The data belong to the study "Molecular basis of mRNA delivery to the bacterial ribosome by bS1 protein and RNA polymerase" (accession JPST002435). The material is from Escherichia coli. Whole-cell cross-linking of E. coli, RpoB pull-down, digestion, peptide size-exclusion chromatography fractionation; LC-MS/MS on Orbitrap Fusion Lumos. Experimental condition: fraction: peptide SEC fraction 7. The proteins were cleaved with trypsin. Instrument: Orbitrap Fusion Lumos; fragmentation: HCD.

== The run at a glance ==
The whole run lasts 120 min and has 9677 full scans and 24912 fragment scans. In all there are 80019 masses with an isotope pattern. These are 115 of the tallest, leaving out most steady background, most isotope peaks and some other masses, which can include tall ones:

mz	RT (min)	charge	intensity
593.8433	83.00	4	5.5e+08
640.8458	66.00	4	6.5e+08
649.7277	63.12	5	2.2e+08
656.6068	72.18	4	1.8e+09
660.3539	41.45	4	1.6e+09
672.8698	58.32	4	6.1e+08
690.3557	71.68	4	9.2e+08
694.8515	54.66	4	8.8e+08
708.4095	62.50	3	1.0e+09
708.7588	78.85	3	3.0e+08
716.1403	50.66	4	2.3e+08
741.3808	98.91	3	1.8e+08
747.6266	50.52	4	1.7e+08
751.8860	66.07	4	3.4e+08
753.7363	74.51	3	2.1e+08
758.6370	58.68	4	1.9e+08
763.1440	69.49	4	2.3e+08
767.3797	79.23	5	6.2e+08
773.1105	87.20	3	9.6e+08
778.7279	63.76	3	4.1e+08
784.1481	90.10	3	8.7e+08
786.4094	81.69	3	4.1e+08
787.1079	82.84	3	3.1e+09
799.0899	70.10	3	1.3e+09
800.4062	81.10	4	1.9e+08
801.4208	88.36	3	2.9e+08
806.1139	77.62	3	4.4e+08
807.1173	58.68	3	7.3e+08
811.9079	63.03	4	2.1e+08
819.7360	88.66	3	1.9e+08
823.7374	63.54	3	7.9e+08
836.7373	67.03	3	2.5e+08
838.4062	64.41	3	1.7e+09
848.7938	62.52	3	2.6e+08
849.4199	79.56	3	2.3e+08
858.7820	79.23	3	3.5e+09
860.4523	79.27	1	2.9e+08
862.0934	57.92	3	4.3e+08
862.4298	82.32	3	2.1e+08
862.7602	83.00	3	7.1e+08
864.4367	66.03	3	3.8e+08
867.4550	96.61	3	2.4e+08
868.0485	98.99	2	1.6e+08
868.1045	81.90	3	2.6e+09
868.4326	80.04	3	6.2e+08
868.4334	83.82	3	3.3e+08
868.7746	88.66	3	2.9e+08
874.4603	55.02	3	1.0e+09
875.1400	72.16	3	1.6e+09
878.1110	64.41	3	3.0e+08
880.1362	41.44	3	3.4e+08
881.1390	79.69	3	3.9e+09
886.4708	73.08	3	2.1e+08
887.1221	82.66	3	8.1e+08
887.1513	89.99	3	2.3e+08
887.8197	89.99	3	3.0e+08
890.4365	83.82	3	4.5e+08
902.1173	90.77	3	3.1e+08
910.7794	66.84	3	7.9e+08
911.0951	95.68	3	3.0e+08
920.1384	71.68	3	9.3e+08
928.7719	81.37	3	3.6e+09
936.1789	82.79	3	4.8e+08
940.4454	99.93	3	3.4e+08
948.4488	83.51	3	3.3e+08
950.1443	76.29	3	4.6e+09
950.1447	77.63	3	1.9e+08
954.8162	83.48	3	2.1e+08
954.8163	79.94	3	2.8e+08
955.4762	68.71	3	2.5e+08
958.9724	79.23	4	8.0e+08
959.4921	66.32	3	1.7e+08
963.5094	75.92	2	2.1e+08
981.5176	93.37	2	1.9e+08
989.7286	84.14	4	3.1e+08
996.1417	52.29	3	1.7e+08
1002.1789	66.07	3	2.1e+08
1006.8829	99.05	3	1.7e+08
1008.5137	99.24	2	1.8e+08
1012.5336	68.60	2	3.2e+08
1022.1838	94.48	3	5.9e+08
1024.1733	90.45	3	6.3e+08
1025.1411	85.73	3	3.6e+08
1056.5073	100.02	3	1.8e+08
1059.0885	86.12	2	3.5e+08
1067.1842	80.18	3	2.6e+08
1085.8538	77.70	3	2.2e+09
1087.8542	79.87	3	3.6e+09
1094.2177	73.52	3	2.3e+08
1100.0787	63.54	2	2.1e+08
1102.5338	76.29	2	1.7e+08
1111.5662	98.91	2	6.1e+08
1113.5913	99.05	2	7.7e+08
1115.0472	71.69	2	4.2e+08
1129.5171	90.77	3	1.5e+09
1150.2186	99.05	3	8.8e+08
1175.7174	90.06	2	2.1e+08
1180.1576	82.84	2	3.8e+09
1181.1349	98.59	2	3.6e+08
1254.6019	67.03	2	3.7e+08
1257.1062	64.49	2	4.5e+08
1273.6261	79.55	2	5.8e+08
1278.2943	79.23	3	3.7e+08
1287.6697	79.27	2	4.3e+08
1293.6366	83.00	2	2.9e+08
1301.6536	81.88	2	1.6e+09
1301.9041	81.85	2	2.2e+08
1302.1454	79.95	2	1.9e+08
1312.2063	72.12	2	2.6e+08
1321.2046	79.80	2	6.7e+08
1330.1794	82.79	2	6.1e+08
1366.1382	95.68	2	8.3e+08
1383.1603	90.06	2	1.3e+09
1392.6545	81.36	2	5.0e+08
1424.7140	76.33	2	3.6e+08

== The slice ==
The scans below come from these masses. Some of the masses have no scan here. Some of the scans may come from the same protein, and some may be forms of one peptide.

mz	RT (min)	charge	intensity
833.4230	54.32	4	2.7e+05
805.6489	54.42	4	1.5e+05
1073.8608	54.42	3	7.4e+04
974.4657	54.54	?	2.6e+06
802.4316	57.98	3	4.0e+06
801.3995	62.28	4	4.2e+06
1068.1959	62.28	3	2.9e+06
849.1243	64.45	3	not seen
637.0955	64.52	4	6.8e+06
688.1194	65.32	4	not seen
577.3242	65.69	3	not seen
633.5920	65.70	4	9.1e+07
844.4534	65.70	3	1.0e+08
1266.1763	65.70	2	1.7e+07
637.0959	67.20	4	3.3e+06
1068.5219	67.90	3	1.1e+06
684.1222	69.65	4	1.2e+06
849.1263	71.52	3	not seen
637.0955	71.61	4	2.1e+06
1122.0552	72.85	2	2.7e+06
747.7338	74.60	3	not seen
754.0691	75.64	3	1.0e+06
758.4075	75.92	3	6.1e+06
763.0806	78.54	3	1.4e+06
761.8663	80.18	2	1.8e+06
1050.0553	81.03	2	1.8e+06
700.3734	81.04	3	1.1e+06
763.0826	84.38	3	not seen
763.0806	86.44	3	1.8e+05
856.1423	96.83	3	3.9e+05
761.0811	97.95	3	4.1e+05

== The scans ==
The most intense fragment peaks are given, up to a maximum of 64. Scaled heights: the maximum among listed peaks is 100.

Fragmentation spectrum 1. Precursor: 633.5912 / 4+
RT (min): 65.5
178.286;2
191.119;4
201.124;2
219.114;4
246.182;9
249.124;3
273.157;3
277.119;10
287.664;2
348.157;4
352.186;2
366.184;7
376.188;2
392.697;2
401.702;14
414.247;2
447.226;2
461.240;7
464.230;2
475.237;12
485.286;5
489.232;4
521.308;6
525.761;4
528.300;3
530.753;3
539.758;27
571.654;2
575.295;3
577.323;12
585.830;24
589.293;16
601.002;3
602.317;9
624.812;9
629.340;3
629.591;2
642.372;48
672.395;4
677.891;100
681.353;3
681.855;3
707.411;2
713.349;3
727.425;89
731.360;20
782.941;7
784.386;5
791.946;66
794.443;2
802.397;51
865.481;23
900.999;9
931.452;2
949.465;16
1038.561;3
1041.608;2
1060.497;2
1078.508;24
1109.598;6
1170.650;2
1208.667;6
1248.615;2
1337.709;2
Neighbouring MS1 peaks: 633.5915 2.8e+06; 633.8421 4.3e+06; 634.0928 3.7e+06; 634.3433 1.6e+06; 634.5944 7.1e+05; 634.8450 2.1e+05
Match: SGKSELEAFEVALENVRPTVEVK, very high, 99%
Interpreted peaks:
| m/z | ion |
|---|---|
| 191.12 | int(AF-CO) |
| 201.12 | int(TV) |
| 219.11 | int(AF) |
| 246.18 | y2 |
| 249.12 | int(FE-CO) |
| 273.16 | b3 |
| 277.12 | int(FE) |
| 348.16 | int(EAF) |
| 366.18 | b7++ |
| 376.19 | int(FEV) |
| 392.70 | b8-H2O++ |
| 401.70 | b8++ |
| 447.23 | int(AFEV) |
| 461.24 | a5 |
| 475.24 | b9++ |
| 485.29 | y13+++ |
| 489.23 | b5 |
| 521.31 | y9++ |
| 528.30 | y14+++ |
| 530.75 | b10-H2O++ |
| 539.76 | b10++ |
| 577.32 | y15+++ |
| 585.83 | y10++ |
| 589.29 | b11++ |
| 601.00 | y16+++ |
| 602.32 | b6 |
| 624.81 | b12++ |
| 629.34 | precursor-NH3++++ |
| 629.59 | precursor-NH3++++ isotope |
| 642.37 | y11++ |
| 672.40 | y6 |
| 677.89 | y12++ |
| 681.35 | b13++ |
| 681.86 | b13++ isotope |
| 713.35 | b7-H2O |
| 727.43 | y13++ |
| 731.36 | b7 |
| 782.94 | y14-H2O++ |
| 784.39 | b8-H2O |
| 791.95 | y14++ |
| 802.40 | b8 |
| 865.48 | y15++ |
| 901.00 | y16++ |
| 931.45 | b9-H2O |
| 949.47 | b9 |
| 1041.61 | y9 |
| 1060.50 | b10-H2O |
| 1078.51 | b10 |
| 1170.65 | y10 |
| 1248.62 | b12 |

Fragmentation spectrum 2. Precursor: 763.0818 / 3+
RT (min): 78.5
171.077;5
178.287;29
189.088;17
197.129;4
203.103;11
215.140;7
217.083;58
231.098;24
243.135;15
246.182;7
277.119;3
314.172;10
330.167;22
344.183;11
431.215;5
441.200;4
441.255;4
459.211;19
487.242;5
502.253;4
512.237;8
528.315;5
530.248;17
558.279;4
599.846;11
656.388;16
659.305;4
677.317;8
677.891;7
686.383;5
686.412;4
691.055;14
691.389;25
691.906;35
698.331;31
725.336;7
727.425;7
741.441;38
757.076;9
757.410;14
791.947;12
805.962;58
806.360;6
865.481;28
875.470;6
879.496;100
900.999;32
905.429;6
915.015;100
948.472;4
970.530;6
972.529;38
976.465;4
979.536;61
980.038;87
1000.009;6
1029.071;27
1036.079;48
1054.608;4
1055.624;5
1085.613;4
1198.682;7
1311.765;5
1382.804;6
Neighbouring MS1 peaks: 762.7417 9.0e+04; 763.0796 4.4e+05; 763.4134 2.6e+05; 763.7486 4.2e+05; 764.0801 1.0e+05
Match: SELEAFEVALE[Methyl]NVRPTVE[Methyl]VK, high, 85%; alternatively another sequence or form, very low, 15%
Interpreted peaks:
| m/z | ion |
|---|---|
| 189.09 | a2 |
| 215.14 | int(EL-CO) |
| 217.08 | b2 |
| 243.14 | int(EL) |
| 246.18 | y2 |
| 277.12 | int(FE) |
| 314.17 | int(LEA) |
| 330.17 | b3 |
| 344.18 | int(TVE[Methyl]) |
| 431.22 | a4 |
| 441.20 | b4-H2O |
| 459.21 | b4 |
| 502.25 | a5 |
| 512.24 | b5-H2O |
| 528.32 | y9++ |
| 530.25 | b5 |
| 599.85 | y10++ |
| 656.39 | y11++ |
| 659.31 | b6-H2O |
| 677.32 | b6 |
| 686.41 | y6 |
| 691.06 | y18+++ |
| 691.39 | y18+++ isotope |
| 691.91 | y12++ |
| 741.44 | y13++ |
| 757.08 | precursor-H2O+++ |
| 757.41 | precursor-NH3+++ |
| 805.96 | y14++ |
| 806.36 | b7 |
| 879.50 | y15++ |
| 905.43 | b8 |
| 915.02 | y16++ |
| 948.47 | a9 |
| 970.53 | y17-H2O++ |
| 976.47 | b9 |
| 979.54 | y17++ |
| 980.04 | y17++ isotope |
| 1036.08 | y18++ |
| 1055.62 | y9 |
| 1198.68 | y10 |
| 1311.77 | y11 |
| 1382.80 | y12 |

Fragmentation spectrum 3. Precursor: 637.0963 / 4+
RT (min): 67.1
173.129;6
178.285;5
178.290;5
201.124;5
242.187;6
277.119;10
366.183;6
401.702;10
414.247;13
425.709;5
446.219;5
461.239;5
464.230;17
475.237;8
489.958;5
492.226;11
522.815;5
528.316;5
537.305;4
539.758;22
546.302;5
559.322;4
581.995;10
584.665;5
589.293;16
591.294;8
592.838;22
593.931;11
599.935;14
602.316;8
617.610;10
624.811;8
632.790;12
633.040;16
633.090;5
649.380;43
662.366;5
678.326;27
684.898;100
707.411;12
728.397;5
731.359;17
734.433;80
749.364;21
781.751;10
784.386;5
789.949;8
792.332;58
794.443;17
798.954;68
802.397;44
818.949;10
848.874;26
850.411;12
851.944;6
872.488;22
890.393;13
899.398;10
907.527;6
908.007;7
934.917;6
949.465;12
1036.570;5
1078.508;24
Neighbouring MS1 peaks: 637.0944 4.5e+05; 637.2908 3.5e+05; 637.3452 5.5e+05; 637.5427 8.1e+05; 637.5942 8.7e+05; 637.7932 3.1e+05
Match: SGKSELEAFEVALENVRPTVE[Methyl]VK, very low, 25%; alternatively SGKSELEAFEVALENVR[Methyl]PTVEVK, very low, 10%; alternatively another sequence or form, moderate, 65%
The peaks do not settle the modification site.
Interpreted peaks, taking the likeliest candidate:
| m/z | ion |
|---|---|
| 173.13 | int(TV-CO) |
| 201.12 | int(TV) |
| 277.12 | int(FE) |
| 366.18 | b7++ |
| 401.70 | b8++ |
| 461.24 | int(LEAF) |
| 475.24 | b9++ |
| 489.96 | y13+++ |
| 528.32 | y9++ |
| 539.76 | b10++ |
| 582.00 | y15+++ |
| 589.29 | b11++ |
| 592.84 | y10++ |
| 602.32 | b6 |
| 624.81 | b12++ |
| 649.38 | y11++ |
| 684.90 | y12++ |
| 731.36 | b7 |
| 734.43 | y13++ |
| 784.39 | b8-H2O |
| 789.95 | y14-H2O++ |
| 798.95 | y14++ |
| 802.40 | b8 |
| 872.49 | y15++ |
| 908.01 | y16++ |
| 949.47 | b9 |
| 1078.51 | b10 |

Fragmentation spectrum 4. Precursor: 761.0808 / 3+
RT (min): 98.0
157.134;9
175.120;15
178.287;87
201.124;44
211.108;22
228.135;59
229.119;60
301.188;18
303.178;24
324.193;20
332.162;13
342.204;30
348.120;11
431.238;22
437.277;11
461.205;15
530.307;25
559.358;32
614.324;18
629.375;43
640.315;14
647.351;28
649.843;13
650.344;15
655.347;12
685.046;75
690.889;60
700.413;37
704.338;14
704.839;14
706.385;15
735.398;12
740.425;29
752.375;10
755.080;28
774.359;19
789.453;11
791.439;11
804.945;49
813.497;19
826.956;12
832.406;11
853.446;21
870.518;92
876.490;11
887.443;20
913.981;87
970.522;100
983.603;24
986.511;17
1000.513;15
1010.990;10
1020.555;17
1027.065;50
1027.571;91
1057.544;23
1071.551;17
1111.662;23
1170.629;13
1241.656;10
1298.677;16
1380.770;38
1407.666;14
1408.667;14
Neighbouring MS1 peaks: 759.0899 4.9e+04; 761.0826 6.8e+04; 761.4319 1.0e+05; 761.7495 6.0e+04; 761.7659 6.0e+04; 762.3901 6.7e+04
Match: EVILW[Dioxidation]EVPLLAVISEM[Oxidation]VHR, high, 90%
Interpreted peaks:
| m/z | ion |
|---|---|
| 175.12 | y1 |
| 201.12 | a2 |
| 211.11 | b2-H2O |
| 229.12 | b2 |
| 324.19 | b3-H2O |
| 332.16 | int(LW[Dioxidation]) |
| 342.20 | b3 |
| 348.12 | int(W[Dioxidation]E) |
| 437.28 | b4-H2O |
| 461.21 | int(LW[Dioxidation]E) |
| 647.35 | y16+++ |
| 655.35 | b5-H2O |
| 685.05 | y17+++ |
| 690.89 | y12++ |
| 740.43 | y13++ |
| 755.08 | precursor-H2O+++ |
| 774.36 | y6 |
| 804.95 | y14++ |
| 887.44 | y7 |
| 913.98 | y15++ |
| 970.52 | y16++ |
| 986.51 | y8 |
| 1027.07 | y17++ |
| 1027.57 | y17++ isotope |
| 1057.54 | y9 |
| 1170.63 | y10 |
| 1380.77 | y12 |

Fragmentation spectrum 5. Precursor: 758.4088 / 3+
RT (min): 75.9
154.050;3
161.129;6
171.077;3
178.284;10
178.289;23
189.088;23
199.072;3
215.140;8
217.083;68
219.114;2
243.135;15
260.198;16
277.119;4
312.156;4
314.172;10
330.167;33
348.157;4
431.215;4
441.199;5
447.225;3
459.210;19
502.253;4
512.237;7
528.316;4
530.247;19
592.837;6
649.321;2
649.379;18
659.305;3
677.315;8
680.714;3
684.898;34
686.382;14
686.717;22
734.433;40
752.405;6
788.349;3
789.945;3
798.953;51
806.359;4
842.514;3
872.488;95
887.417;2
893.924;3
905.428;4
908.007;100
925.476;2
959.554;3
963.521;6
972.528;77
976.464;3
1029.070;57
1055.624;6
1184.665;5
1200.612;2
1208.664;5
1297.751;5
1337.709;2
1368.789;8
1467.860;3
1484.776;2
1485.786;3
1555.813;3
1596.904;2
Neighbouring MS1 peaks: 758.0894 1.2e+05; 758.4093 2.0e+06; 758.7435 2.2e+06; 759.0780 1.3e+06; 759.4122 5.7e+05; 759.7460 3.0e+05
Match: no confident match

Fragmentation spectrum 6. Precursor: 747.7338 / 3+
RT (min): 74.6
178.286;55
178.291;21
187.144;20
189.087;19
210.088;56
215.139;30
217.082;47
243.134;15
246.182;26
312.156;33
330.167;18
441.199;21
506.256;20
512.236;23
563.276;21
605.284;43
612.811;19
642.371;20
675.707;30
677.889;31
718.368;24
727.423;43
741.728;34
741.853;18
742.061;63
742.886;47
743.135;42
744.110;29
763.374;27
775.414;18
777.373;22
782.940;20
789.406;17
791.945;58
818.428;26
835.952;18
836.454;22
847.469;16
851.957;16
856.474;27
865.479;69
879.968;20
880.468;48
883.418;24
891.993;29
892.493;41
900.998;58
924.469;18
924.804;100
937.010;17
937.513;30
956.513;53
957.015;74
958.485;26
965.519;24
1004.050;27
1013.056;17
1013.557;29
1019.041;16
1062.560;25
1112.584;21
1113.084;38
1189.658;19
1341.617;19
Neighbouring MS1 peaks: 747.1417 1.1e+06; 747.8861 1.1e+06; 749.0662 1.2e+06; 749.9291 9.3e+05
Match: SELE[Dehydrated]AFEVALENVRPTVEVK, low, 40%; alternatively another sequence or form, low, 60%
Interpreted peaks:
| m/z | ion |
|---|---|
| 189.09 | a2 |
| 217.08 | b2 |
| 246.18 | y2 |
| 312.16 | b3-H2O |
| 330.17 | b3 |
| 441.20 | b4 |
| 512.24 | b5 |
| 642.37 | y11++ |
| 675.71 | y18+++ |
| 677.89 | y12++ |
| 727.42 | y13++ |
| 741.73 | precursor-H2O+++ |
| 742.06 | precursor-NH3+++ |
| 782.94 | y14-H2O++ |
| 791.95 | y14++ |
| 856.47 | y15-H2O++ |
| 865.48 | y15++ |
| 891.99 | y16-H2O++ |
| 892.49 | y16-H2O++ isotope |
| 901.00 | y16++ |
| 956.51 | y17++ |
| 957.02 | y17++ isotope |
| 1004.05 | y18-H2O++ |
| 1013.06 | y18++ |
| 1013.56 | y18++ isotope |

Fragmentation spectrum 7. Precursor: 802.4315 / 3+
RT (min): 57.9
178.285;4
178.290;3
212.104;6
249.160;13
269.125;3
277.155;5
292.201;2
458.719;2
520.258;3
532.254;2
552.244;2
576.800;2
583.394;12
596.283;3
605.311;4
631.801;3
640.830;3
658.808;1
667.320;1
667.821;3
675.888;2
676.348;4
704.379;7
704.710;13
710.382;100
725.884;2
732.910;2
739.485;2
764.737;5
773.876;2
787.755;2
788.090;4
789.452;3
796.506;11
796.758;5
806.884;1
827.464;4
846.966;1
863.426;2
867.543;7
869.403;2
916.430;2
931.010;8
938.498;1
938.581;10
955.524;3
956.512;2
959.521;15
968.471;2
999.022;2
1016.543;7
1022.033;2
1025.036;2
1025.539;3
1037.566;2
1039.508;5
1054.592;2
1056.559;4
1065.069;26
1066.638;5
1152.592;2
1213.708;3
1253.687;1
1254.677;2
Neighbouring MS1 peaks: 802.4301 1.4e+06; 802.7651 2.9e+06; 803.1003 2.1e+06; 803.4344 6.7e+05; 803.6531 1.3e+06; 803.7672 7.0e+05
Match: LYPNGPADINHFQAAGGVPVLVR, very high, 99%
Interpreted peaks:
| m/z | ion |
|---|---|
| 249.16 | a2 |
| 269.13 | int(PNG) |
| 277.16 | b2 |
| 292.20 | y5++ |
| 552.24 | int(PNGPAD) |
| 583.39 | y5 |
| 675.89 | y13++ |
| 710.38 | y21+++ |
| 732.91 | y14++ |
| 739.49 | y7 |
| 764.74 | y22+++ |
| 789.45 | y15++ |
| 796.51 | y8 |
| 796.76 | precursor-NH3+++ |
| 846.97 | y16++ |
| 867.54 | y9 |
| 931.01 | y18++ |
| 938.58 | y10 |
| 959.52 | y19++ |
| 1016.54 | y20++ |
| 1056.56 | y21-NH3++ |
| 1065.07 | y21++ |
| 1066.64 | y11 |
| 1213.71 | y12 |

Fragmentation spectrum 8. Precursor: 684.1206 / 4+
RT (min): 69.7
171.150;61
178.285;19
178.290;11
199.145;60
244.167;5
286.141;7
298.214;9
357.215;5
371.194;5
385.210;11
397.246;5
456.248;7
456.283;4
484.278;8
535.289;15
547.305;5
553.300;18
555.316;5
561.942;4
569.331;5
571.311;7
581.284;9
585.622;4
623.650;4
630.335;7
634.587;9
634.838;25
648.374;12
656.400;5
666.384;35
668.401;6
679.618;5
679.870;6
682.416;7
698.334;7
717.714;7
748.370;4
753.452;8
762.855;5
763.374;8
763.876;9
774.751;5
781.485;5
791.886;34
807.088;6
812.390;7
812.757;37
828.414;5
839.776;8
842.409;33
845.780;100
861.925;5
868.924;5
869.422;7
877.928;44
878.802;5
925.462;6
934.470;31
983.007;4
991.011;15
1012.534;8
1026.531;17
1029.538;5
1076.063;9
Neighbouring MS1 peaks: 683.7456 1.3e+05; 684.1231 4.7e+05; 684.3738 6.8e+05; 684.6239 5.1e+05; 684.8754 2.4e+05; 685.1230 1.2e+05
Match: VVVN[Deamidated]GIVALLATGGSTNHTMHLVAMAR, high, 95%
Interpreted peaks:
| m/z | ion |
|---|---|
| 171.15 | a2 |
| 199.15 | b2 |
| 286.14 | int(N[Deamidated]GI) |
| 298.21 | b3 |
| 371.19 | int(VVN[Deamidated]G) |
| 385.21 | int(VN[Deamidated]GI) |
| 547.31 | y5 |
| 561.94 | y16+++ |
| 585.62 | y17+++ |
| 634.59 | y25++++ |
| 634.84 | y25++++ isotope |
| 679.62 | precursor-H2O++++ |
| 679.87 | precursor-NH3++++ |
| 682.42 | b7 |
| 717.71 | y21+++ |
| 753.45 | b8 |
| 763.37 | y14++ |
| 763.88 | y14++ isotope |
| 791.89 | y15++ |
| 812.76 | y24+++ |
| 842.41 | y16++ |
| 845.78 | y25+++ |
| 868.92 | y17-H2O++ |
| 869.42 | y17-NH3++ |
| 877.93 | y17++ |
| 878.80 | y26+++ |
| 925.46 | y18-H2O++ |
| 934.47 | y18++ |
| 991.01 | y19++ |
| 1026.53 | y20++ |
| 1029.54 | y9 |
| 1076.06 | y21++ |

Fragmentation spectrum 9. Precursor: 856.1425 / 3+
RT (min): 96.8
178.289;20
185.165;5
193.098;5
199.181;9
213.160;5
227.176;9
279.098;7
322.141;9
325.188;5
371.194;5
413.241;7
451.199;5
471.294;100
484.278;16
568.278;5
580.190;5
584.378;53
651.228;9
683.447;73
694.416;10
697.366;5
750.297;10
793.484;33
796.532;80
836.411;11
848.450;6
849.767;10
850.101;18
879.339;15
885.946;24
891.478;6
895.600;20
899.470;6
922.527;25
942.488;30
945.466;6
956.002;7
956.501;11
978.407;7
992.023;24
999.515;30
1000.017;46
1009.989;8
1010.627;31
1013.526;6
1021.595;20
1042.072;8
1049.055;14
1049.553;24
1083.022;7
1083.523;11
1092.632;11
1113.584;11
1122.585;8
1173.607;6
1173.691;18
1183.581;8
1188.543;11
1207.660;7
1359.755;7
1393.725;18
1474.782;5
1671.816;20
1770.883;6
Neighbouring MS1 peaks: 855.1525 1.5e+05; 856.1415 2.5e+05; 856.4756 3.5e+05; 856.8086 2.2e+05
Match: LLADAPLVEVADGEYDVIVLPGGIK, very high, 99%
Interpreted peaks:
| m/z | ion |
|---|---|
| 185.17 | int(LV-CO) |
| 199.18 | a2 |
| 213.16 | int(LV) |
| 227.18 | b2 |
| 279.10 | int(YD) |
| 325.19 | int(LPGG) |
| 371.19 | int(LADA) |
| 413.24 | b4 |
| 471.29 | y5 |
| 484.28 | b5 |
| 584.38 | y6 |
| 683.45 | y7 |
| 694.42 | b7 |
| 793.48 | b8 |
| 796.53 | y8 |
| 895.60 | y9 |
| 922.53 | b9 |
| 1010.63 | y10 |
| 1021.60 | b10 |
| 1042.07 | y20++ |
| 1092.63 | b11 |
| 1173.69 | y11 |
| 1207.66 | b12 |
| 1359.76 | y13 |
| 1393.73 | b14 |
| 1474.78 | y14 |
| 1671.82 | b16 |
| 1770.88 | b17 |

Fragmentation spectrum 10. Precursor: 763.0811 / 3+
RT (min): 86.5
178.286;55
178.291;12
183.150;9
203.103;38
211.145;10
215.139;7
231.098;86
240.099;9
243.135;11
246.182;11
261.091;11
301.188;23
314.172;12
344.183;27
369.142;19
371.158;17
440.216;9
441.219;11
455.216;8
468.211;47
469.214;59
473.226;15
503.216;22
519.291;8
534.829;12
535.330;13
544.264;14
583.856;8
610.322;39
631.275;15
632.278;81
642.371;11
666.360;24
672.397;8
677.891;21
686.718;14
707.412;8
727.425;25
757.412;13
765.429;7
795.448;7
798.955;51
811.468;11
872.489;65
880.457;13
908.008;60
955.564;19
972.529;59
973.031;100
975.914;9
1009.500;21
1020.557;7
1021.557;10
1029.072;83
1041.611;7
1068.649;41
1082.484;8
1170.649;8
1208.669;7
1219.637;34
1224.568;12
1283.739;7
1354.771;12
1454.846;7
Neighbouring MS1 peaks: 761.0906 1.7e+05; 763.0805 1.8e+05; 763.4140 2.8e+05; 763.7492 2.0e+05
Against scan 1, the neutral mass is about 244.11 Da lighter. Recurring here: that scan's y2, y6, y9, y10, y11++, y12++ and y13++.
Match: SE[Methyl]LEAFE[Methyl]VALENVRPTVEVK, high, 90%
Interpreted peaks:
| m/z | ion |
|---|---|
| 203.10 | a2 |
| 215.14 | int(LE-CO) |
| 231.10 | b2 |
| 243.14 | int(LE) |
| 246.18 | y2 |
| 314.17 | int(LEA) |
| 344.18 | b3 |
| 455.22 | b4-H2O |
| 473.23 | b4 |
| 544.26 | b5 |
| 642.37 | y11++ |
| 672.40 | y6 |
| 677.89 | y12++ |
| 727.43 | y13++ |
| 757.41 | precursor-NH3+++ |
| 798.96 | y14++ |
| 811.47 | y7-NH3 |
| 872.49 | y15++ |
| 908.01 | y16++ |
| 972.53 | y17++ |
| 973.03 | y17++ isotope |
| 1020.56 | y18-NH3++ |
| 1029.07 | y18++ |
| 1041.61 | y9 |
| 1170.65 | y10 |
| 1283.74 | y11 |
| 1354.77 | y12 |

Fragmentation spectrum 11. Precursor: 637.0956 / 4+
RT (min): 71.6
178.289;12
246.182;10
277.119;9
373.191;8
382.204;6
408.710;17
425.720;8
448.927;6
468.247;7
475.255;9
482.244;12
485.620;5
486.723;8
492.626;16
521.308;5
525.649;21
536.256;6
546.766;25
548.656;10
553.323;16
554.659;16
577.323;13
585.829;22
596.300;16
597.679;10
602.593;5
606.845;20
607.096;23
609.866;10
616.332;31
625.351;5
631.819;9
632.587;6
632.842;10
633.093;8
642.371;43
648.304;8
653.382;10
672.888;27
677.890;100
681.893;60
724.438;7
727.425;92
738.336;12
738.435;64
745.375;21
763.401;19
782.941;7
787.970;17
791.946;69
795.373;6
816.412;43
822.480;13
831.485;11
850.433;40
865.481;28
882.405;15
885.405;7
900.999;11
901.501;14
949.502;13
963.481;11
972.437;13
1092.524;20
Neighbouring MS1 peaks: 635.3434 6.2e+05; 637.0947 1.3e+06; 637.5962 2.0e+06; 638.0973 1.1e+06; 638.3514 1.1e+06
Match: SGKSE[Methyl]LEAFEVALENVRPTVEVK, very low, 30%; alternatively another sequence or form, moderate, 70%
Interpreted peaks:
| m/z | ion |
|---|---|
| 246.18 | y2 |
| 277.12 | int(FE) |
| 373.19 | b7++ |
| 408.71 | b8++ |
| 482.24 | b9++ |
| 521.31 | y9++ |
| 546.77 | b10++ |
| 577.32 | y15+++ |
| 585.83 | y10++ |
| 596.30 | b11++ |
| 616.33 | b6 |
| 631.82 | b12++ |
| 632.59 | precursor-H2O++++ |
| 632.84 | precursor-NH3++++ |
| 633.09 | precursor-NH3++++ isotope |
| 642.37 | y11++ |
| 677.89 | y12++ |
| 727.43 | y13++ |
| 745.38 | b7 |
| 782.94 | y14-H2O++ |
| 791.95 | y14++ |
| 816.41 | b8 |
| 850.43 | b16-H2O++ |
| 865.48 | y15++ |
| 901.00 | y16++ |
| 901.50 | y16++ isotope |
| 963.48 | b9 |
| 1092.52 | b10 |

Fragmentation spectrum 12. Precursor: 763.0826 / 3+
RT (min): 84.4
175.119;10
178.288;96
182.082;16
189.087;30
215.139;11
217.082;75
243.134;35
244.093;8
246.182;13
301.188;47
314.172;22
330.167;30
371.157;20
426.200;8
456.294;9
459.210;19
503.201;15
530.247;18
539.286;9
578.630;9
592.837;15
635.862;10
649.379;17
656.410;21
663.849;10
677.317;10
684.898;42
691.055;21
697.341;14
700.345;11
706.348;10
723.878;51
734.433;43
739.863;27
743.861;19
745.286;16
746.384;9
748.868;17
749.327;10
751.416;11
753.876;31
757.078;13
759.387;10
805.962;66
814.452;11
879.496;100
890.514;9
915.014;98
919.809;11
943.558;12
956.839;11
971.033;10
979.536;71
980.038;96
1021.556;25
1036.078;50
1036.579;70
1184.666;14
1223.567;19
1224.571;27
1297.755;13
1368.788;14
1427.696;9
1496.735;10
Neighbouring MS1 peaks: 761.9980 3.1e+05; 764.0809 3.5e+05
Match: SELEAFE[Methyl]VALENVRPTVE[Methyl]VK, very low, 35%; alternatively SELEAFE[Methyl]VALE[Methyl]NVRPTVEVK, very low, 35%; alternatively SELEAFE[Methyl]VALENVR[Methyl]PTVEVK, very low, 15%
The peaks do not settle the modification site.
Interpreted peaks, taking the likeliest candidate:
| m/z | ion |
|---|---|
| 189.09 | a2 |
| 215.14 | int(EL-CO) |
| 217.08 | b2 |
| 243.13 | int(EL) |
| 244.09 | int(EN) |
| 246.18 | y2 |
| 314.17 | int(LEA) |
| 330.17 | b3 |
| 459.21 | b4 |
| 530.25 | b5 |
| 592.84 | y10++ |
| 649.38 | y11++ |
| 677.32 | b6 |
| 684.90 | y12++ |
| 691.06 | y18+++ |
| 734.43 | y13++ |
| 757.08 | precursor-H2O+++ |
| 805.96 | y14++ |
| 879.50 | y15++ |
| 915.01 | y16++ |
| 979.54 | y17++ |
| 980.04 | y17++ isotope |
| 1036.08 | y18++ |
| 1036.58 | y18++ isotope |
| 1184.67 | y10 |
| 1297.76 | y11 |
| 1368.79 | y12 |

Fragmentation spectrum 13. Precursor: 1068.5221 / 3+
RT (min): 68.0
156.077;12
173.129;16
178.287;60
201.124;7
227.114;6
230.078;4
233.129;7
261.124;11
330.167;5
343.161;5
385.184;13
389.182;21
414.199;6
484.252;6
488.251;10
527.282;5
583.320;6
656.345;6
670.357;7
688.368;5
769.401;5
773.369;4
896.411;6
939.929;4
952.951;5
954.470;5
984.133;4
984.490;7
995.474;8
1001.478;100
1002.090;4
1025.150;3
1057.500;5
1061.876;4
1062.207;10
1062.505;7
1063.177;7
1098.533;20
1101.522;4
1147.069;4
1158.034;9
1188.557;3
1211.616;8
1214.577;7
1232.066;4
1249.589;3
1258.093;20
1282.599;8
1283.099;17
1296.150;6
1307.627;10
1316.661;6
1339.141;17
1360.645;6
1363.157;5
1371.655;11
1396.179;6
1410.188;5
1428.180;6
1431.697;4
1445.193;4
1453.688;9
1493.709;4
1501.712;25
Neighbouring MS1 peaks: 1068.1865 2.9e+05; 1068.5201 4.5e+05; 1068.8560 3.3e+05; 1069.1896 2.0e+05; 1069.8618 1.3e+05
Match: NN[Deamidated]IAIITSYNDMLSAHQPYEHYPEIIR, low, 55%; alternatively N[Deamidated]NIAIITSYNDMLSAHQPYEHYPEIIR, very low, 35%
The peaks do not settle the modification site.
Interpreted peaks, taking the likeliest candidate:
| m/z | ion |
|---|---|
| 230.08 | b2 |
| 343.16 | b3 |
| 414.20 | b4 |
| 527.28 | b5 |
| 954.47 | y24+++ |
| 1188.56 | y19++ |
| 1232.07 | y20++ |
| 1282.60 | y21++ |
| 1283.10 | y21++ isotope |
| 1316.66 | y10 |
| 1339.14 | y22++ |

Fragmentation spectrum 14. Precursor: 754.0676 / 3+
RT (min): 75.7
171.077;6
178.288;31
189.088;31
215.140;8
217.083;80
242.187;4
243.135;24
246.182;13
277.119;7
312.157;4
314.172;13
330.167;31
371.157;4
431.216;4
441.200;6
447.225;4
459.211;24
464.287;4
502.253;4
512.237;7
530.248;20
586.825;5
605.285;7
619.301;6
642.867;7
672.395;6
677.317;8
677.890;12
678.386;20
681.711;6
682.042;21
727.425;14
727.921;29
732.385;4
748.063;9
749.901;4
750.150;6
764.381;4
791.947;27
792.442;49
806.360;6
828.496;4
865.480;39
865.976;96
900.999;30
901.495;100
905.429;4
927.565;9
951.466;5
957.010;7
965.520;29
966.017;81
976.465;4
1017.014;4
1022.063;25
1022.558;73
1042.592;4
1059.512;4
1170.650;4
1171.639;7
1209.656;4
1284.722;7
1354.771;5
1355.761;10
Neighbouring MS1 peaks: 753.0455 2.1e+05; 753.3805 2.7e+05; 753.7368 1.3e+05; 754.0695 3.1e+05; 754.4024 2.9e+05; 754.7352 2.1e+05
Compared with scan 2, the neutral mass is about 27.04 Da lighter. Shared peaks include that scan's b3, b4, b5, b6, b7, b8, b9 and y2. Shifted by that mass, divided by the ion's charge: scan 2's y10 to 1171.64, y11 to 1284.72, y11++ to 642.87, y12 to 1355.76, y12++ to 678.39.
Match: SELEAFEVALEN[Deamidated]VRPTVEVK, very high, 99%
Interpreted peaks:
| m/z | ion |
|---|---|
| 189.09 | a2 |
| 215.14 | int(EL-CO) |
| 217.08 | b2 |
| 243.14 | int(EL) |
| 246.18 | y2 |
| 277.12 | int(FE) |
| 312.16 | b3-H2O |
| 314.17 | int(LEA) |
| 330.17 | b3 |
| 431.22 | a4 |
| 441.20 | b4-H2O |
| 447.23 | int(AFEV) |
| 459.21 | b4 |
| 464.29 | y8++ |
| 502.25 | a5 |
| 512.24 | b5-H2O |
| 530.25 | b5 |
| 642.87 | y11++ |
| 672.40 | y6 |
| 677.32 | b6 |
| 678.39 | y12++ |
| 682.04 | y18+++ |
| 727.92 | y13++ |
| 748.06 | precursor-H2O+++ |
| 792.44 | y14++ |
| 806.36 | b7 |
| 828.50 | y7 |
| 865.98 | y15++ |
| 901.50 | y16++ |
| 905.43 | b8 |
| 927.57 | y8 |
| 957.01 | y17-H2O++ |
| 966.02 | y17++ |
| 976.47 | b9 |
| 1022.56 | y18++ |
| 1042.59 | y9 |
| 1171.64 | y10 |
| 1284.72 | y11 |
| 1355.76 | y12 |

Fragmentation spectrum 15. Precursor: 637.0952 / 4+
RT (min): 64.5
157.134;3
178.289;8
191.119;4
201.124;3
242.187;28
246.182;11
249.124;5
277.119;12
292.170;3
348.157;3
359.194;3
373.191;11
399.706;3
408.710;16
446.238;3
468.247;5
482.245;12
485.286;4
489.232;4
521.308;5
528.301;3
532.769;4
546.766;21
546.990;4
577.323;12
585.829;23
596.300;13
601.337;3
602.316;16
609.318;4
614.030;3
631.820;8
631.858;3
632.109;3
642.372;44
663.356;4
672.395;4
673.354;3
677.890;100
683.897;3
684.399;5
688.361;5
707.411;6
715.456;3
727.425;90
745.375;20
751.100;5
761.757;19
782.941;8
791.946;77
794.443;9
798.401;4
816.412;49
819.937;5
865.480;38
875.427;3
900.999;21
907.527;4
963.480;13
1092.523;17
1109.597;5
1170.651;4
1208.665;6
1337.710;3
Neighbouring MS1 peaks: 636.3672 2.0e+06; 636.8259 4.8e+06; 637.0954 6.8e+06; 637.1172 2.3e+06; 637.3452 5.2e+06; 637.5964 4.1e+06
Compared with scan 1, the neutral mass is about 14.02 Da heavier. Recurring here: that scan's y12++, y13++, y13+++, y14++, y14+++, y15++, y15+++ and y16++. Shifted by that mass, divided by the ion's charge: that scan's b7 to 745.38, b7++ to 373.19, b8 to 816.41, b8++ to 408.71, b9 to 963.48.
Match: SGKSELE[Methyl]AFEVALENVRPTVEVK, high, 90%
Interpreted peaks:
| m/z | ion |
|---|---|
| 201.12 | int(TV) |
| 246.18 | y2 |
| 249.12 | int(FE-CO) |
| 277.12 | int(FE) |
| 348.16 | int(AFE) |
| 373.19 | b7++ |
| 399.71 | b8-H2O++ |
| 408.71 | b8++ |
| 482.25 | b9++ |
| 485.29 | y13+++ |
| 489.23 | b5 |
| 521.31 | y9++ |
| 528.30 | y14+++ |
| 546.77 | b10++ |
| 577.32 | y15+++ |
| 585.83 | y10++ |
| 596.30 | b11++ |
| 602.32 | b6 |
| 631.82 | b12++ |
| 642.37 | y11++ |
| 672.40 | y6 |
| 677.89 | y12++ |
| 688.36 | b13++ |
| 727.43 | y13++ |
| 745.38 | b7 |
| 782.94 | y14-H2O++ |
| 791.95 | y14++ |
| 798.40 | b8-H2O |
| 816.41 | b8 |
| 865.48 | y15++ |
| 901.00 | y16++ |
| 963.48 | b9 |
| 1092.52 | b10 |
| 1170.65 | y10 |

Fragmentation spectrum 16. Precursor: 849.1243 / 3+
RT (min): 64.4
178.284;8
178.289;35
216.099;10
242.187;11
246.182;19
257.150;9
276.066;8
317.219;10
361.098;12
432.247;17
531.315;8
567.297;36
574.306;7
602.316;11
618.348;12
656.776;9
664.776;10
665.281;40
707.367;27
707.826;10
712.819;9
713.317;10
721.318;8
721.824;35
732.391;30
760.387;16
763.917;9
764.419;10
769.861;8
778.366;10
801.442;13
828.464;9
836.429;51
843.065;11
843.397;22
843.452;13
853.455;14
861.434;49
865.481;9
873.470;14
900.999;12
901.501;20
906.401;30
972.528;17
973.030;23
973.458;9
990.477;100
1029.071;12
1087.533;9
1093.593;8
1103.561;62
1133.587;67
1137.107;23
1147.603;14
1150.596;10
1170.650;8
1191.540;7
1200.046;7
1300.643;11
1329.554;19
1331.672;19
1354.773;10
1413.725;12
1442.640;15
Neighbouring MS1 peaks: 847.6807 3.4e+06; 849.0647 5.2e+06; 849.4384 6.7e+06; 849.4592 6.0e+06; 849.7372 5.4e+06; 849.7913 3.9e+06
Match: SGKSELE[Methyl]AFEVALENVRPTVEVK, low, 40%; alternatively another sequence or form, low, 60%
Interpreted peaks:
| m/z | ion |
|---|---|
| 246.18 | y2 |
| 602.32 | b6 |
| 843.45 | precursor-NH3+++ |
| 865.48 | y15++ |
| 901.00 | y16++ |
| 901.50 | y16++ isotope |
| 972.53 | y17++ |
| 973.03 | y17++ isotope |
| 1029.07 | y18++ |
| 1093.59 | y19++ |
| 1137.11 | y20++ |
| 1150.60 | b21++ |
| 1170.65 | y10 |
| 1354.77 | y12 |

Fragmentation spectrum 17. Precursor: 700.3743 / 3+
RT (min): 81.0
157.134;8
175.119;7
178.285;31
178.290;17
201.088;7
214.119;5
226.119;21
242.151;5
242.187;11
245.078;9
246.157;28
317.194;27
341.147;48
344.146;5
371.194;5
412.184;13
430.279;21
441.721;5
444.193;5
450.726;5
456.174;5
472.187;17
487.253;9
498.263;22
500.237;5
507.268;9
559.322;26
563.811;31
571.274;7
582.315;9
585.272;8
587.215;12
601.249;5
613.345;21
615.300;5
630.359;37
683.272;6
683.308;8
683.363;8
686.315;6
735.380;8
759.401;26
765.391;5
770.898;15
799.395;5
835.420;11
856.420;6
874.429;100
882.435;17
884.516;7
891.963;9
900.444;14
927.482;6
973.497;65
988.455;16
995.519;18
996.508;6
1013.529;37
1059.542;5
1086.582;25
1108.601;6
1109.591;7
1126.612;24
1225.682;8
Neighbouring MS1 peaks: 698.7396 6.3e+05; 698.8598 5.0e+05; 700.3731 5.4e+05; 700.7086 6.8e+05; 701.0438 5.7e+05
Match: VNGQTGELTLLVDEAELAAR, very high, 99%
Interpreted peaks:
| m/z | ion |
|---|---|
| 175.12 | y1 |
| 201.09 | int(EA) |
| 214.12 | b2 |
| 245.08 | int(DE) |
| 246.16 | y2 |
| 317.19 | y3 |
| 344.15 | int(VDE) |
| 430.28 | y4 |
| 487.25 | y9++ |
| 559.32 | y5 |
| 630.36 | y6 |
| 686.32 | b7 |
| 759.40 | y7 |
| 799.40 | b8 |
| 856.42 | y8-H2O |
| 874.43 | y8 |
| 882.44 | b9-H2O |
| 900.44 | b9 |
| 973.50 | y9 |
| 995.52 | b10-H2O |
| 996.51 | b10-NH3 |
| 1013.53 | b10 |
| 1086.58 | y10 |
| 1108.60 | b11-H2O |
| 1109.59 | b11-NH3 |
| 1126.61 | b11 |
| 1225.68 | b12 |

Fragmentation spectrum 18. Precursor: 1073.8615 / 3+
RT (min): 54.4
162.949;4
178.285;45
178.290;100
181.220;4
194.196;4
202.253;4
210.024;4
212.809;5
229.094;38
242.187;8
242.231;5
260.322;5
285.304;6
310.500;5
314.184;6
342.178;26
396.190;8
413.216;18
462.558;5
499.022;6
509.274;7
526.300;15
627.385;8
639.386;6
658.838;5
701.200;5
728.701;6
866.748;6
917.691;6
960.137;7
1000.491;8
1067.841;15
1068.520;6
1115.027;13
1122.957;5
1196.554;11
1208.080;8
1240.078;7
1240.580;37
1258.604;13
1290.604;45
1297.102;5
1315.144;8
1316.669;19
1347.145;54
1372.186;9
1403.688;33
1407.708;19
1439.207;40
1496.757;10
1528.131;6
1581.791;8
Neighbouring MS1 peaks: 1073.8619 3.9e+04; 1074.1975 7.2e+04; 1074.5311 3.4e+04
Match: NNIAIITSYNDM[Oxidation]LSAHQPYEHYPEIIR selected as M+1, high, 90%
Interpreted peaks:
| m/z | ion |
|---|---|
| 229.09 | b2 |
| 314.18 | a3 |
| 342.18 | b3 |
| 396.19 | b4-NH3 |
| 413.22 | b4 |
| 509.27 | b5-NH3 |
| 526.30 | b5 |
| 627.39 | y5 |
| 639.39 | b6 |
| 658.84 | y10++ |
| 1000.49 | b18++ |
| 1115.03 | y18++ |
| 1196.55 | y19++ |
| 1208.08 | y20-CH4SO++ |
| 1240.08 | y20++ |
| 1240.58 | y20++ isotope |
| 1258.60 | y21-CH4SO++ |
| 1290.60 | y21++ |
| 1315.14 | y22-CH4SO++ |
| 1316.67 | y10 |
| 1347.15 | y22++ |
| 1403.69 | y23++ |
| 1439.21 | y24++ |
| 1581.79 | y12 |

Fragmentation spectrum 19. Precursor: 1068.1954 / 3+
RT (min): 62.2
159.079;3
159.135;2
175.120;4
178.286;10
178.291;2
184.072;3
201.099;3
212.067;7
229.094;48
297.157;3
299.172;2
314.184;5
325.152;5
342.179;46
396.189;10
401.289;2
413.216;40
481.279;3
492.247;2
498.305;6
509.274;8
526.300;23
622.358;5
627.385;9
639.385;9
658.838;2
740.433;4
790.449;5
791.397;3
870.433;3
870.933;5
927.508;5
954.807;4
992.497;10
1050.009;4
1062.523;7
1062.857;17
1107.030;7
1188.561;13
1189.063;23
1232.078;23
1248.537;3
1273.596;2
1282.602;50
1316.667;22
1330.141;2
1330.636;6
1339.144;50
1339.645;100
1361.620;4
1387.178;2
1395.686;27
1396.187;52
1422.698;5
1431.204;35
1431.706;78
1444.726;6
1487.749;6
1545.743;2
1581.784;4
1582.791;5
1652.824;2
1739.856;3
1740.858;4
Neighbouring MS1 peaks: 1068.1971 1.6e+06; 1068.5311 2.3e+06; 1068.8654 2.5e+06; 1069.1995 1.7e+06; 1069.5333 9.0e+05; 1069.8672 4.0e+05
Match: NNIAIITSYNDMLSAHQPYEHYPEIIR, very high, 99%
Interpreted peaks:
| m/z | ion |
|---|---|
| 159.08 | int(SA) |
| 175.12 | y1 |
| 201.10 | a2 |
| 212.07 | b2-NH3 |
| 229.09 | b2 |
| 299.17 | int(NIA) |
| 314.18 | a3 |
| 325.15 | b3-NH3 |
| 342.18 | b3 |
| 396.19 | b4-NH3 |
| 401.29 | y3 |
| 413.22 | b4 |
| 498.31 | a5 |
| 509.27 | b5-NH3 |
| 526.30 | b5 |
| 622.36 | b6-NH3 |
| 627.39 | y5 |
| 639.39 | b6 |
| 658.84 | y10++ |
| 740.43 | b7 |
| 790.45 | y6 |
| 791.40 | y12++ |
| 870.43 | y14++ |
| 870.93 | b16-H2O++ |
| 927.51 | y7 |
| 1050.01 | y17++ |
| 1062.52 | precursor-NH3+++ |
| 1062.86 | precursor-NH3+++ isotope |
| 1107.03 | y18++ |
| 1188.56 | y19++ |
| 1189.06 | y19++ isotope |
| 1232.08 | y20++ |
| 1273.60 | y21-H2O++ |
| 1282.60 | y21++ |
| 1316.67 | y10 |
| 1330.14 | y22-H2O++ |
| 1330.64 | y22-NH3++ |
| 1339.14 | y22++ |
| 1339.65 | y22++ isotope |
| 1387.18 | y23-NH3++ |
| 1395.69 | y23++ |
| 1396.19 | y23++ isotope |
| 1422.70 | y24-NH3++ |
| 1431.20 | y24++ |
| 1431.71 | y24++ isotope |
| 1444.73 | y11 |
| 1487.75 | y25++ |
| 1581.78 | y12 |
| 1582.79 | y12 isotope |
| 1652.82 | y13 |
| 1739.86 | y14 |
| 1740.86 | b16-H2O |

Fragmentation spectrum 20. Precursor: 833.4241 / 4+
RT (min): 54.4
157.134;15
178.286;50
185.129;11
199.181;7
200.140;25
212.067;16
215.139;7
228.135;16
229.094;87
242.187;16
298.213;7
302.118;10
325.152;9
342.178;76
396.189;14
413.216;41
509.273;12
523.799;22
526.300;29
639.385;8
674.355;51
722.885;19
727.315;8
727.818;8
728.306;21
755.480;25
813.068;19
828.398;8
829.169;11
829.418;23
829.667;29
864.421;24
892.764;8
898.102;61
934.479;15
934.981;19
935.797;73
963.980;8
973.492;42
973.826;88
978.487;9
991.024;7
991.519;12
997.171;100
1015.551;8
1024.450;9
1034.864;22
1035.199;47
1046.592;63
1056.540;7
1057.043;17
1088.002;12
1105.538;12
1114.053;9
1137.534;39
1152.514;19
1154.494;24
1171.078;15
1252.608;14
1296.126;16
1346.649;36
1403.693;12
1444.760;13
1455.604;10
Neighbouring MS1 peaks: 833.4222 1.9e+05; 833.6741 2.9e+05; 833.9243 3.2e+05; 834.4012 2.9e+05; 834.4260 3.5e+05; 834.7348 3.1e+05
Relative to scan 19, the neutral mass is about 128.10 Da heavier. Recurring here: that scan's b2, b3, b4, b5 and b6. Moved by the same mass, divided by the ion's charge: that scan's y5 to 755.48 (y6 here), y10 to 1444.76 (y11 here), y10++ to 722.89 (y11++ here), y14++ to 934.48 (y15++ here), y17++ to 1114.05 (y18++ here).
Match: NNIAIITSYNDMLSAHQPYEHYPEIIRK, very high, 99%
Interpreted peaks:
| m/z | ion |
|---|---|
| 157.13 | int(IA-CO) |
| 185.13 | int(IA) |
| 200.14 | y3-NH3++ |
| 212.07 | b2-NH3 |
| 215.14 | int(IT) |
| 228.14 | int(NI) |
| 229.09 | b2 |
| 298.21 | int(IAI) |
| 325.15 | b3-NH3 |
| 342.18 | b3 |
| 396.19 | b4-NH3 |
| 413.22 | b4 |
| 509.27 | b5-NH3 |
| 526.30 | b5 |
| 639.39 | b6 |
| 674.36 | y10++ |
| 722.89 | y11++ |
| 755.48 | y6 |
| 829.17 | precursor-NH3++++ |
| 829.42 | precursor-NH3++++ isotope |
| 829.67 | precursor-NH3++++ 2nd isotope |
| 864.42 | y21+++ |
| 898.10 | y22+++ |
| 934.48 | y15++ |
| 934.98 | y15++ isotope |
| 935.80 | y23+++ |
| 973.49 | y24+++ |
| 973.83 | y24+++ isotope |
| 991.02 | y16++ |
| 991.52 | y16++ isotope |
| 997.17 | y25+++ |
| 1034.86 | y26+++ |
| 1035.20 | y26+++ isotope |
| 1056.54 | y17++ |
| 1057.04 | y17++ isotope |
| 1105.54 | y18-NH3++ |
| 1114.05 | y18++ |
| 1171.08 | y19++ |
| 1252.61 | y20++ |
| 1296.13 | y21++ |
| 1346.65 | y22++ |
| 1444.76 | y11 |

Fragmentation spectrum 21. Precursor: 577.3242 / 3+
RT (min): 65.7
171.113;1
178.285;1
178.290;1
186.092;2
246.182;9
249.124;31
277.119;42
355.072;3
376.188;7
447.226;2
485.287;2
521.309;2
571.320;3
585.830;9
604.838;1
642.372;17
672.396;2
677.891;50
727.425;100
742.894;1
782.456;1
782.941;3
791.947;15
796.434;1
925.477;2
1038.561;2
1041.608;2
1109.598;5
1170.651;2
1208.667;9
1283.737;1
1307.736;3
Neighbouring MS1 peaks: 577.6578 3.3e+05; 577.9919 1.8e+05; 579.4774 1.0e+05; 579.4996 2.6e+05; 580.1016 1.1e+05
Relative to scan 1, the neutral mass is about 801.38 Da lighter. Recurring here: scan 1's y9++, y10, y10++, y11++, y12++, y13++, y13+++ and y14++. Shifted by that mass: that scan's b10 to 277.12 (b2 here), b12 to 447.23 (b4 here).
Match: FEVALENVRPTVEVK, very high, 99%
Interpreted peaks:
| m/z | ion |
|---|---|
| 171.11 | int(VA) |
| 246.18 | y2 |
| 249.12 | a2 |
| 277.12 | b2 |
| 376.19 | b3 |
| 447.23 | b4 |
| 485.29 | y13+++ |
| 521.31 | y9++ |
| 571.32 | precursor-H2O+++ |
| 585.83 | y10++ |
| 642.37 | y11++ |
| 672.40 | y6 |
| 677.89 | y12++ |
| 727.43 | y13++ |
| 742.89 | b13++ |
| 782.94 | y14-H2O++ |
| 791.95 | y14++ |
| 1041.61 | y9 |
| 1170.65 | y10 |
| 1283.74 | y11 |

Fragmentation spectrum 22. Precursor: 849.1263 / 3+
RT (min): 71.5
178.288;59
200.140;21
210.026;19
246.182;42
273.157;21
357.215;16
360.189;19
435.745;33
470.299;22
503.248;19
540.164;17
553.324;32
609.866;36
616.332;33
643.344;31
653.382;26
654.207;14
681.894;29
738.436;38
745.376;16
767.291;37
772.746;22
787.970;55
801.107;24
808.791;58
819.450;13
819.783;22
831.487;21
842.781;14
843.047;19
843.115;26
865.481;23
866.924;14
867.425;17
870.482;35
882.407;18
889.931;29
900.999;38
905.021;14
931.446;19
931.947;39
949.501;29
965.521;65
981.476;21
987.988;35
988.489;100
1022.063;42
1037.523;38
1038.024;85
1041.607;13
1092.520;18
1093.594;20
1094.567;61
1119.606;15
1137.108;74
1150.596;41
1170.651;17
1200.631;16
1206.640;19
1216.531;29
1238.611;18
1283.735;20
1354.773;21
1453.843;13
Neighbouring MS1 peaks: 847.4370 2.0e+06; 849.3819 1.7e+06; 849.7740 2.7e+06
The same neutral mass as scan 15, in a different charge state, but 7 min later. A modification may sit on another residue here, which would move the fragments between the two sites. The peaks in common include that scan's b7, b10, y2, y10, y15++ and y16++.
Match: SGKSE[Methyl]LEAFEVALENVRPTVEVK, high, 90%
Interpreted peaks:
| m/z | ion |
|---|---|
| 246.18 | y2 |
| 273.16 | b3 |
| 357.22 | y3-H2O |
| 360.19 | b4 |
| 503.25 | b5 |
| 616.33 | b6 |
| 745.38 | b7 |
| 801.11 | y21+++ |
| 843.12 | precursor-H2O+++ |
| 865.48 | y15++ |
| 901.00 | y16++ |
| 965.52 | y17++ |
| 1022.06 | y18++ |
| 1041.61 | y9 |
| 1092.52 | b10 |
| 1093.59 | y19++ |
| 1137.11 | y20++ |
| 1150.60 | b21++ |
| 1170.65 | y10 |
| 1283.74 | y11 |
| 1354.77 | y12 |
| 1453.84 | y13 |

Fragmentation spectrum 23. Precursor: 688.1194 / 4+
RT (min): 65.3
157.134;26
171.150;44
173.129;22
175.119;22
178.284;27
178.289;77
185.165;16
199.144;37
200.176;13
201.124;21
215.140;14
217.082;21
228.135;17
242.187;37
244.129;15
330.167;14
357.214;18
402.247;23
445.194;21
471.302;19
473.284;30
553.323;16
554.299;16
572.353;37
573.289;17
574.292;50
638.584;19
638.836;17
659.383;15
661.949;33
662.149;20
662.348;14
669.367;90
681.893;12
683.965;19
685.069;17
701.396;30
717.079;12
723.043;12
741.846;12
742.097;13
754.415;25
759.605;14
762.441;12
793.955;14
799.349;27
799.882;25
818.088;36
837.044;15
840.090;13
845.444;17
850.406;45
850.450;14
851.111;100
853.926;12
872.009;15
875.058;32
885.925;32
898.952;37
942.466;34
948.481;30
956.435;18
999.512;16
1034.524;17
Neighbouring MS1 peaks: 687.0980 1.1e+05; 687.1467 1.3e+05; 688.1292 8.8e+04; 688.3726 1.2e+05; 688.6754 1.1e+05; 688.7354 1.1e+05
Compared with scan 8, this peptide measures about 16.00 Da heavier. Shared peaks include scan 8's b2. Moved by the same mass, divided by the ion's charge: that scan's y15++ to 799.88, y16++ to 850.41, y17++ to 885.93, y18++ to 942.47, y20++ to 1034.52.
Match: VVVN[Deamidated]GIVALLATGGSTNHTM[Oxidation]HLVAMAR, high, 90%
Interpreted peaks:
| m/z | ion |
|---|---|
| 171.15 | a2 |
| 175.12 | y1 |
| 199.14 | b2 |
| 638.58 | y25++++ |
| 638.84 | y25++++ isotope |
| 723.04 | y21+++ |
| 799.88 | y15++ |
| 818.09 | y24+++ |
| 850.41 | y16++ |
| 851.11 | y25+++ |
| 853.93 | y17-CH4SO++ |
| 885.93 | y17++ |
| 942.47 | y18++ |
| 1034.52 | y20++ |

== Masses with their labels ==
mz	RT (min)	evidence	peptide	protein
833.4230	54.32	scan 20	NNIAIITSYNDMLSAHQPYEHYPEIIRK	edd
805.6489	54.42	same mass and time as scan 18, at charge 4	NNIAIITSYNDM[Oxidation]LSAHQPYEHYPEIIR selected as M+1	edd
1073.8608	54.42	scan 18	NNIAIITSYNDM[Oxidation]LSAHQPYEHYPEIIR selected as M+1	edd
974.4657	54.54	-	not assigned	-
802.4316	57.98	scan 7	LYPNGPADINHFQAAGGVPVLVR	edd
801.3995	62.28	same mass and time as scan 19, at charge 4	NNIAIITSYNDMLSAHQPYEHYPEIIR	edd
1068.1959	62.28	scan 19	NNIAIITSYNDMLSAHQPYEHYPEIIR	edd
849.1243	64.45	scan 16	SGKSELE[Methyl]AFEVALENVRPTVEVK (only a guess)	rpsG, if the peptide is right
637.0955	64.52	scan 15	SGKSELE[Methyl]AFEVALENVRPTVEVK	rpsG
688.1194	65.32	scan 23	VVVN[Deamidated]GIVALLATGGSTNHTM[Oxidation]HLVAMAR	edd
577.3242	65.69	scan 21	FEVALENVRPTVEVK	rpsG
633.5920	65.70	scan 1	SGKSELEAFEVALENVRPTVEVK	rpsG
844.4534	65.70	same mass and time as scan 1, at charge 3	SGKSELEAFEVALENVRPTVEVK	rpsG
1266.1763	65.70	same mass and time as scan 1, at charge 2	SGKSELEAFEVALENVRPTVEVK	rpsG
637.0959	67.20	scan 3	SGKSELEAFEVALENVRPTVE[Methyl]VK (only a guess)	rpsG, if the peptide is right
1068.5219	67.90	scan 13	NN[Deamidated]IAIITSYNDMLSAHQPYEHYPEIIR (site uncertain)	edd
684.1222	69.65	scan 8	VVVN[Deamidated]GIVALLATGGSTNHTMHLVAMAR	edd
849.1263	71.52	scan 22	SGKSE[Methyl]LEAFEVALENVRPTVEVK	rpsG
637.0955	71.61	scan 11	SGKSE[Methyl]LEAFEVALENVRPTVEVK (only a guess)	rpsG, if the peptide is right
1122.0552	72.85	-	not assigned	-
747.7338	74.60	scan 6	SELE[Dehydrated]AFEVALENVRPTVEVK (only a guess)	rpsG, if the peptide is right
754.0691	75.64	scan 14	SELEAFEVALEN[Deamidated]VRPTVEVK	rpsG
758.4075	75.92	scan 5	not assigned	-
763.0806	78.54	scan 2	SELEAFEVALE[Methyl]NVRPTVE[Methyl]VK	rpsG
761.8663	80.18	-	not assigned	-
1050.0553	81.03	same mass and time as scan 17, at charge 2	VNGQTGELTLLVDEAELAAR	edd
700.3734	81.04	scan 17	VNGQTGELTLLVDEAELAAR	edd
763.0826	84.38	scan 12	SELEAFE[Methyl]VALENVRPTVE[Methyl]VK (site uncertain)	rpsG
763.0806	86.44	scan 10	SE[Methyl]LEAFE[Methyl]VALENVRPTVEVK	rpsG
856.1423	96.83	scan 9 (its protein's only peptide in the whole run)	LLADAPLVEVADGEYDVIVLPGGIK	yajL (rests on one peptide)
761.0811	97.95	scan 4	EVILW[Dioxidation]EVPLLAVISEM[Oxidation]VHR	pncB

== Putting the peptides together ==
- Scans 1, 2, 10, 12, 14, 15, 21 and 22: 3 peptides of Small ribosomal subunit protein uS7 (rpsG, P66607). These scans cover residues 54-76 of its 156 residues. Scans 3, 6, 11 and 16 may belong here too.
- Scans 7, 8, 13, 17, 18, 19, 20 and 23: 5 peptides of Phosphogluconate dehydratase (edd, P0ADF7). These scans cover residues 66-93, 286-312, 336-358 and 546-565 of its 603 residues.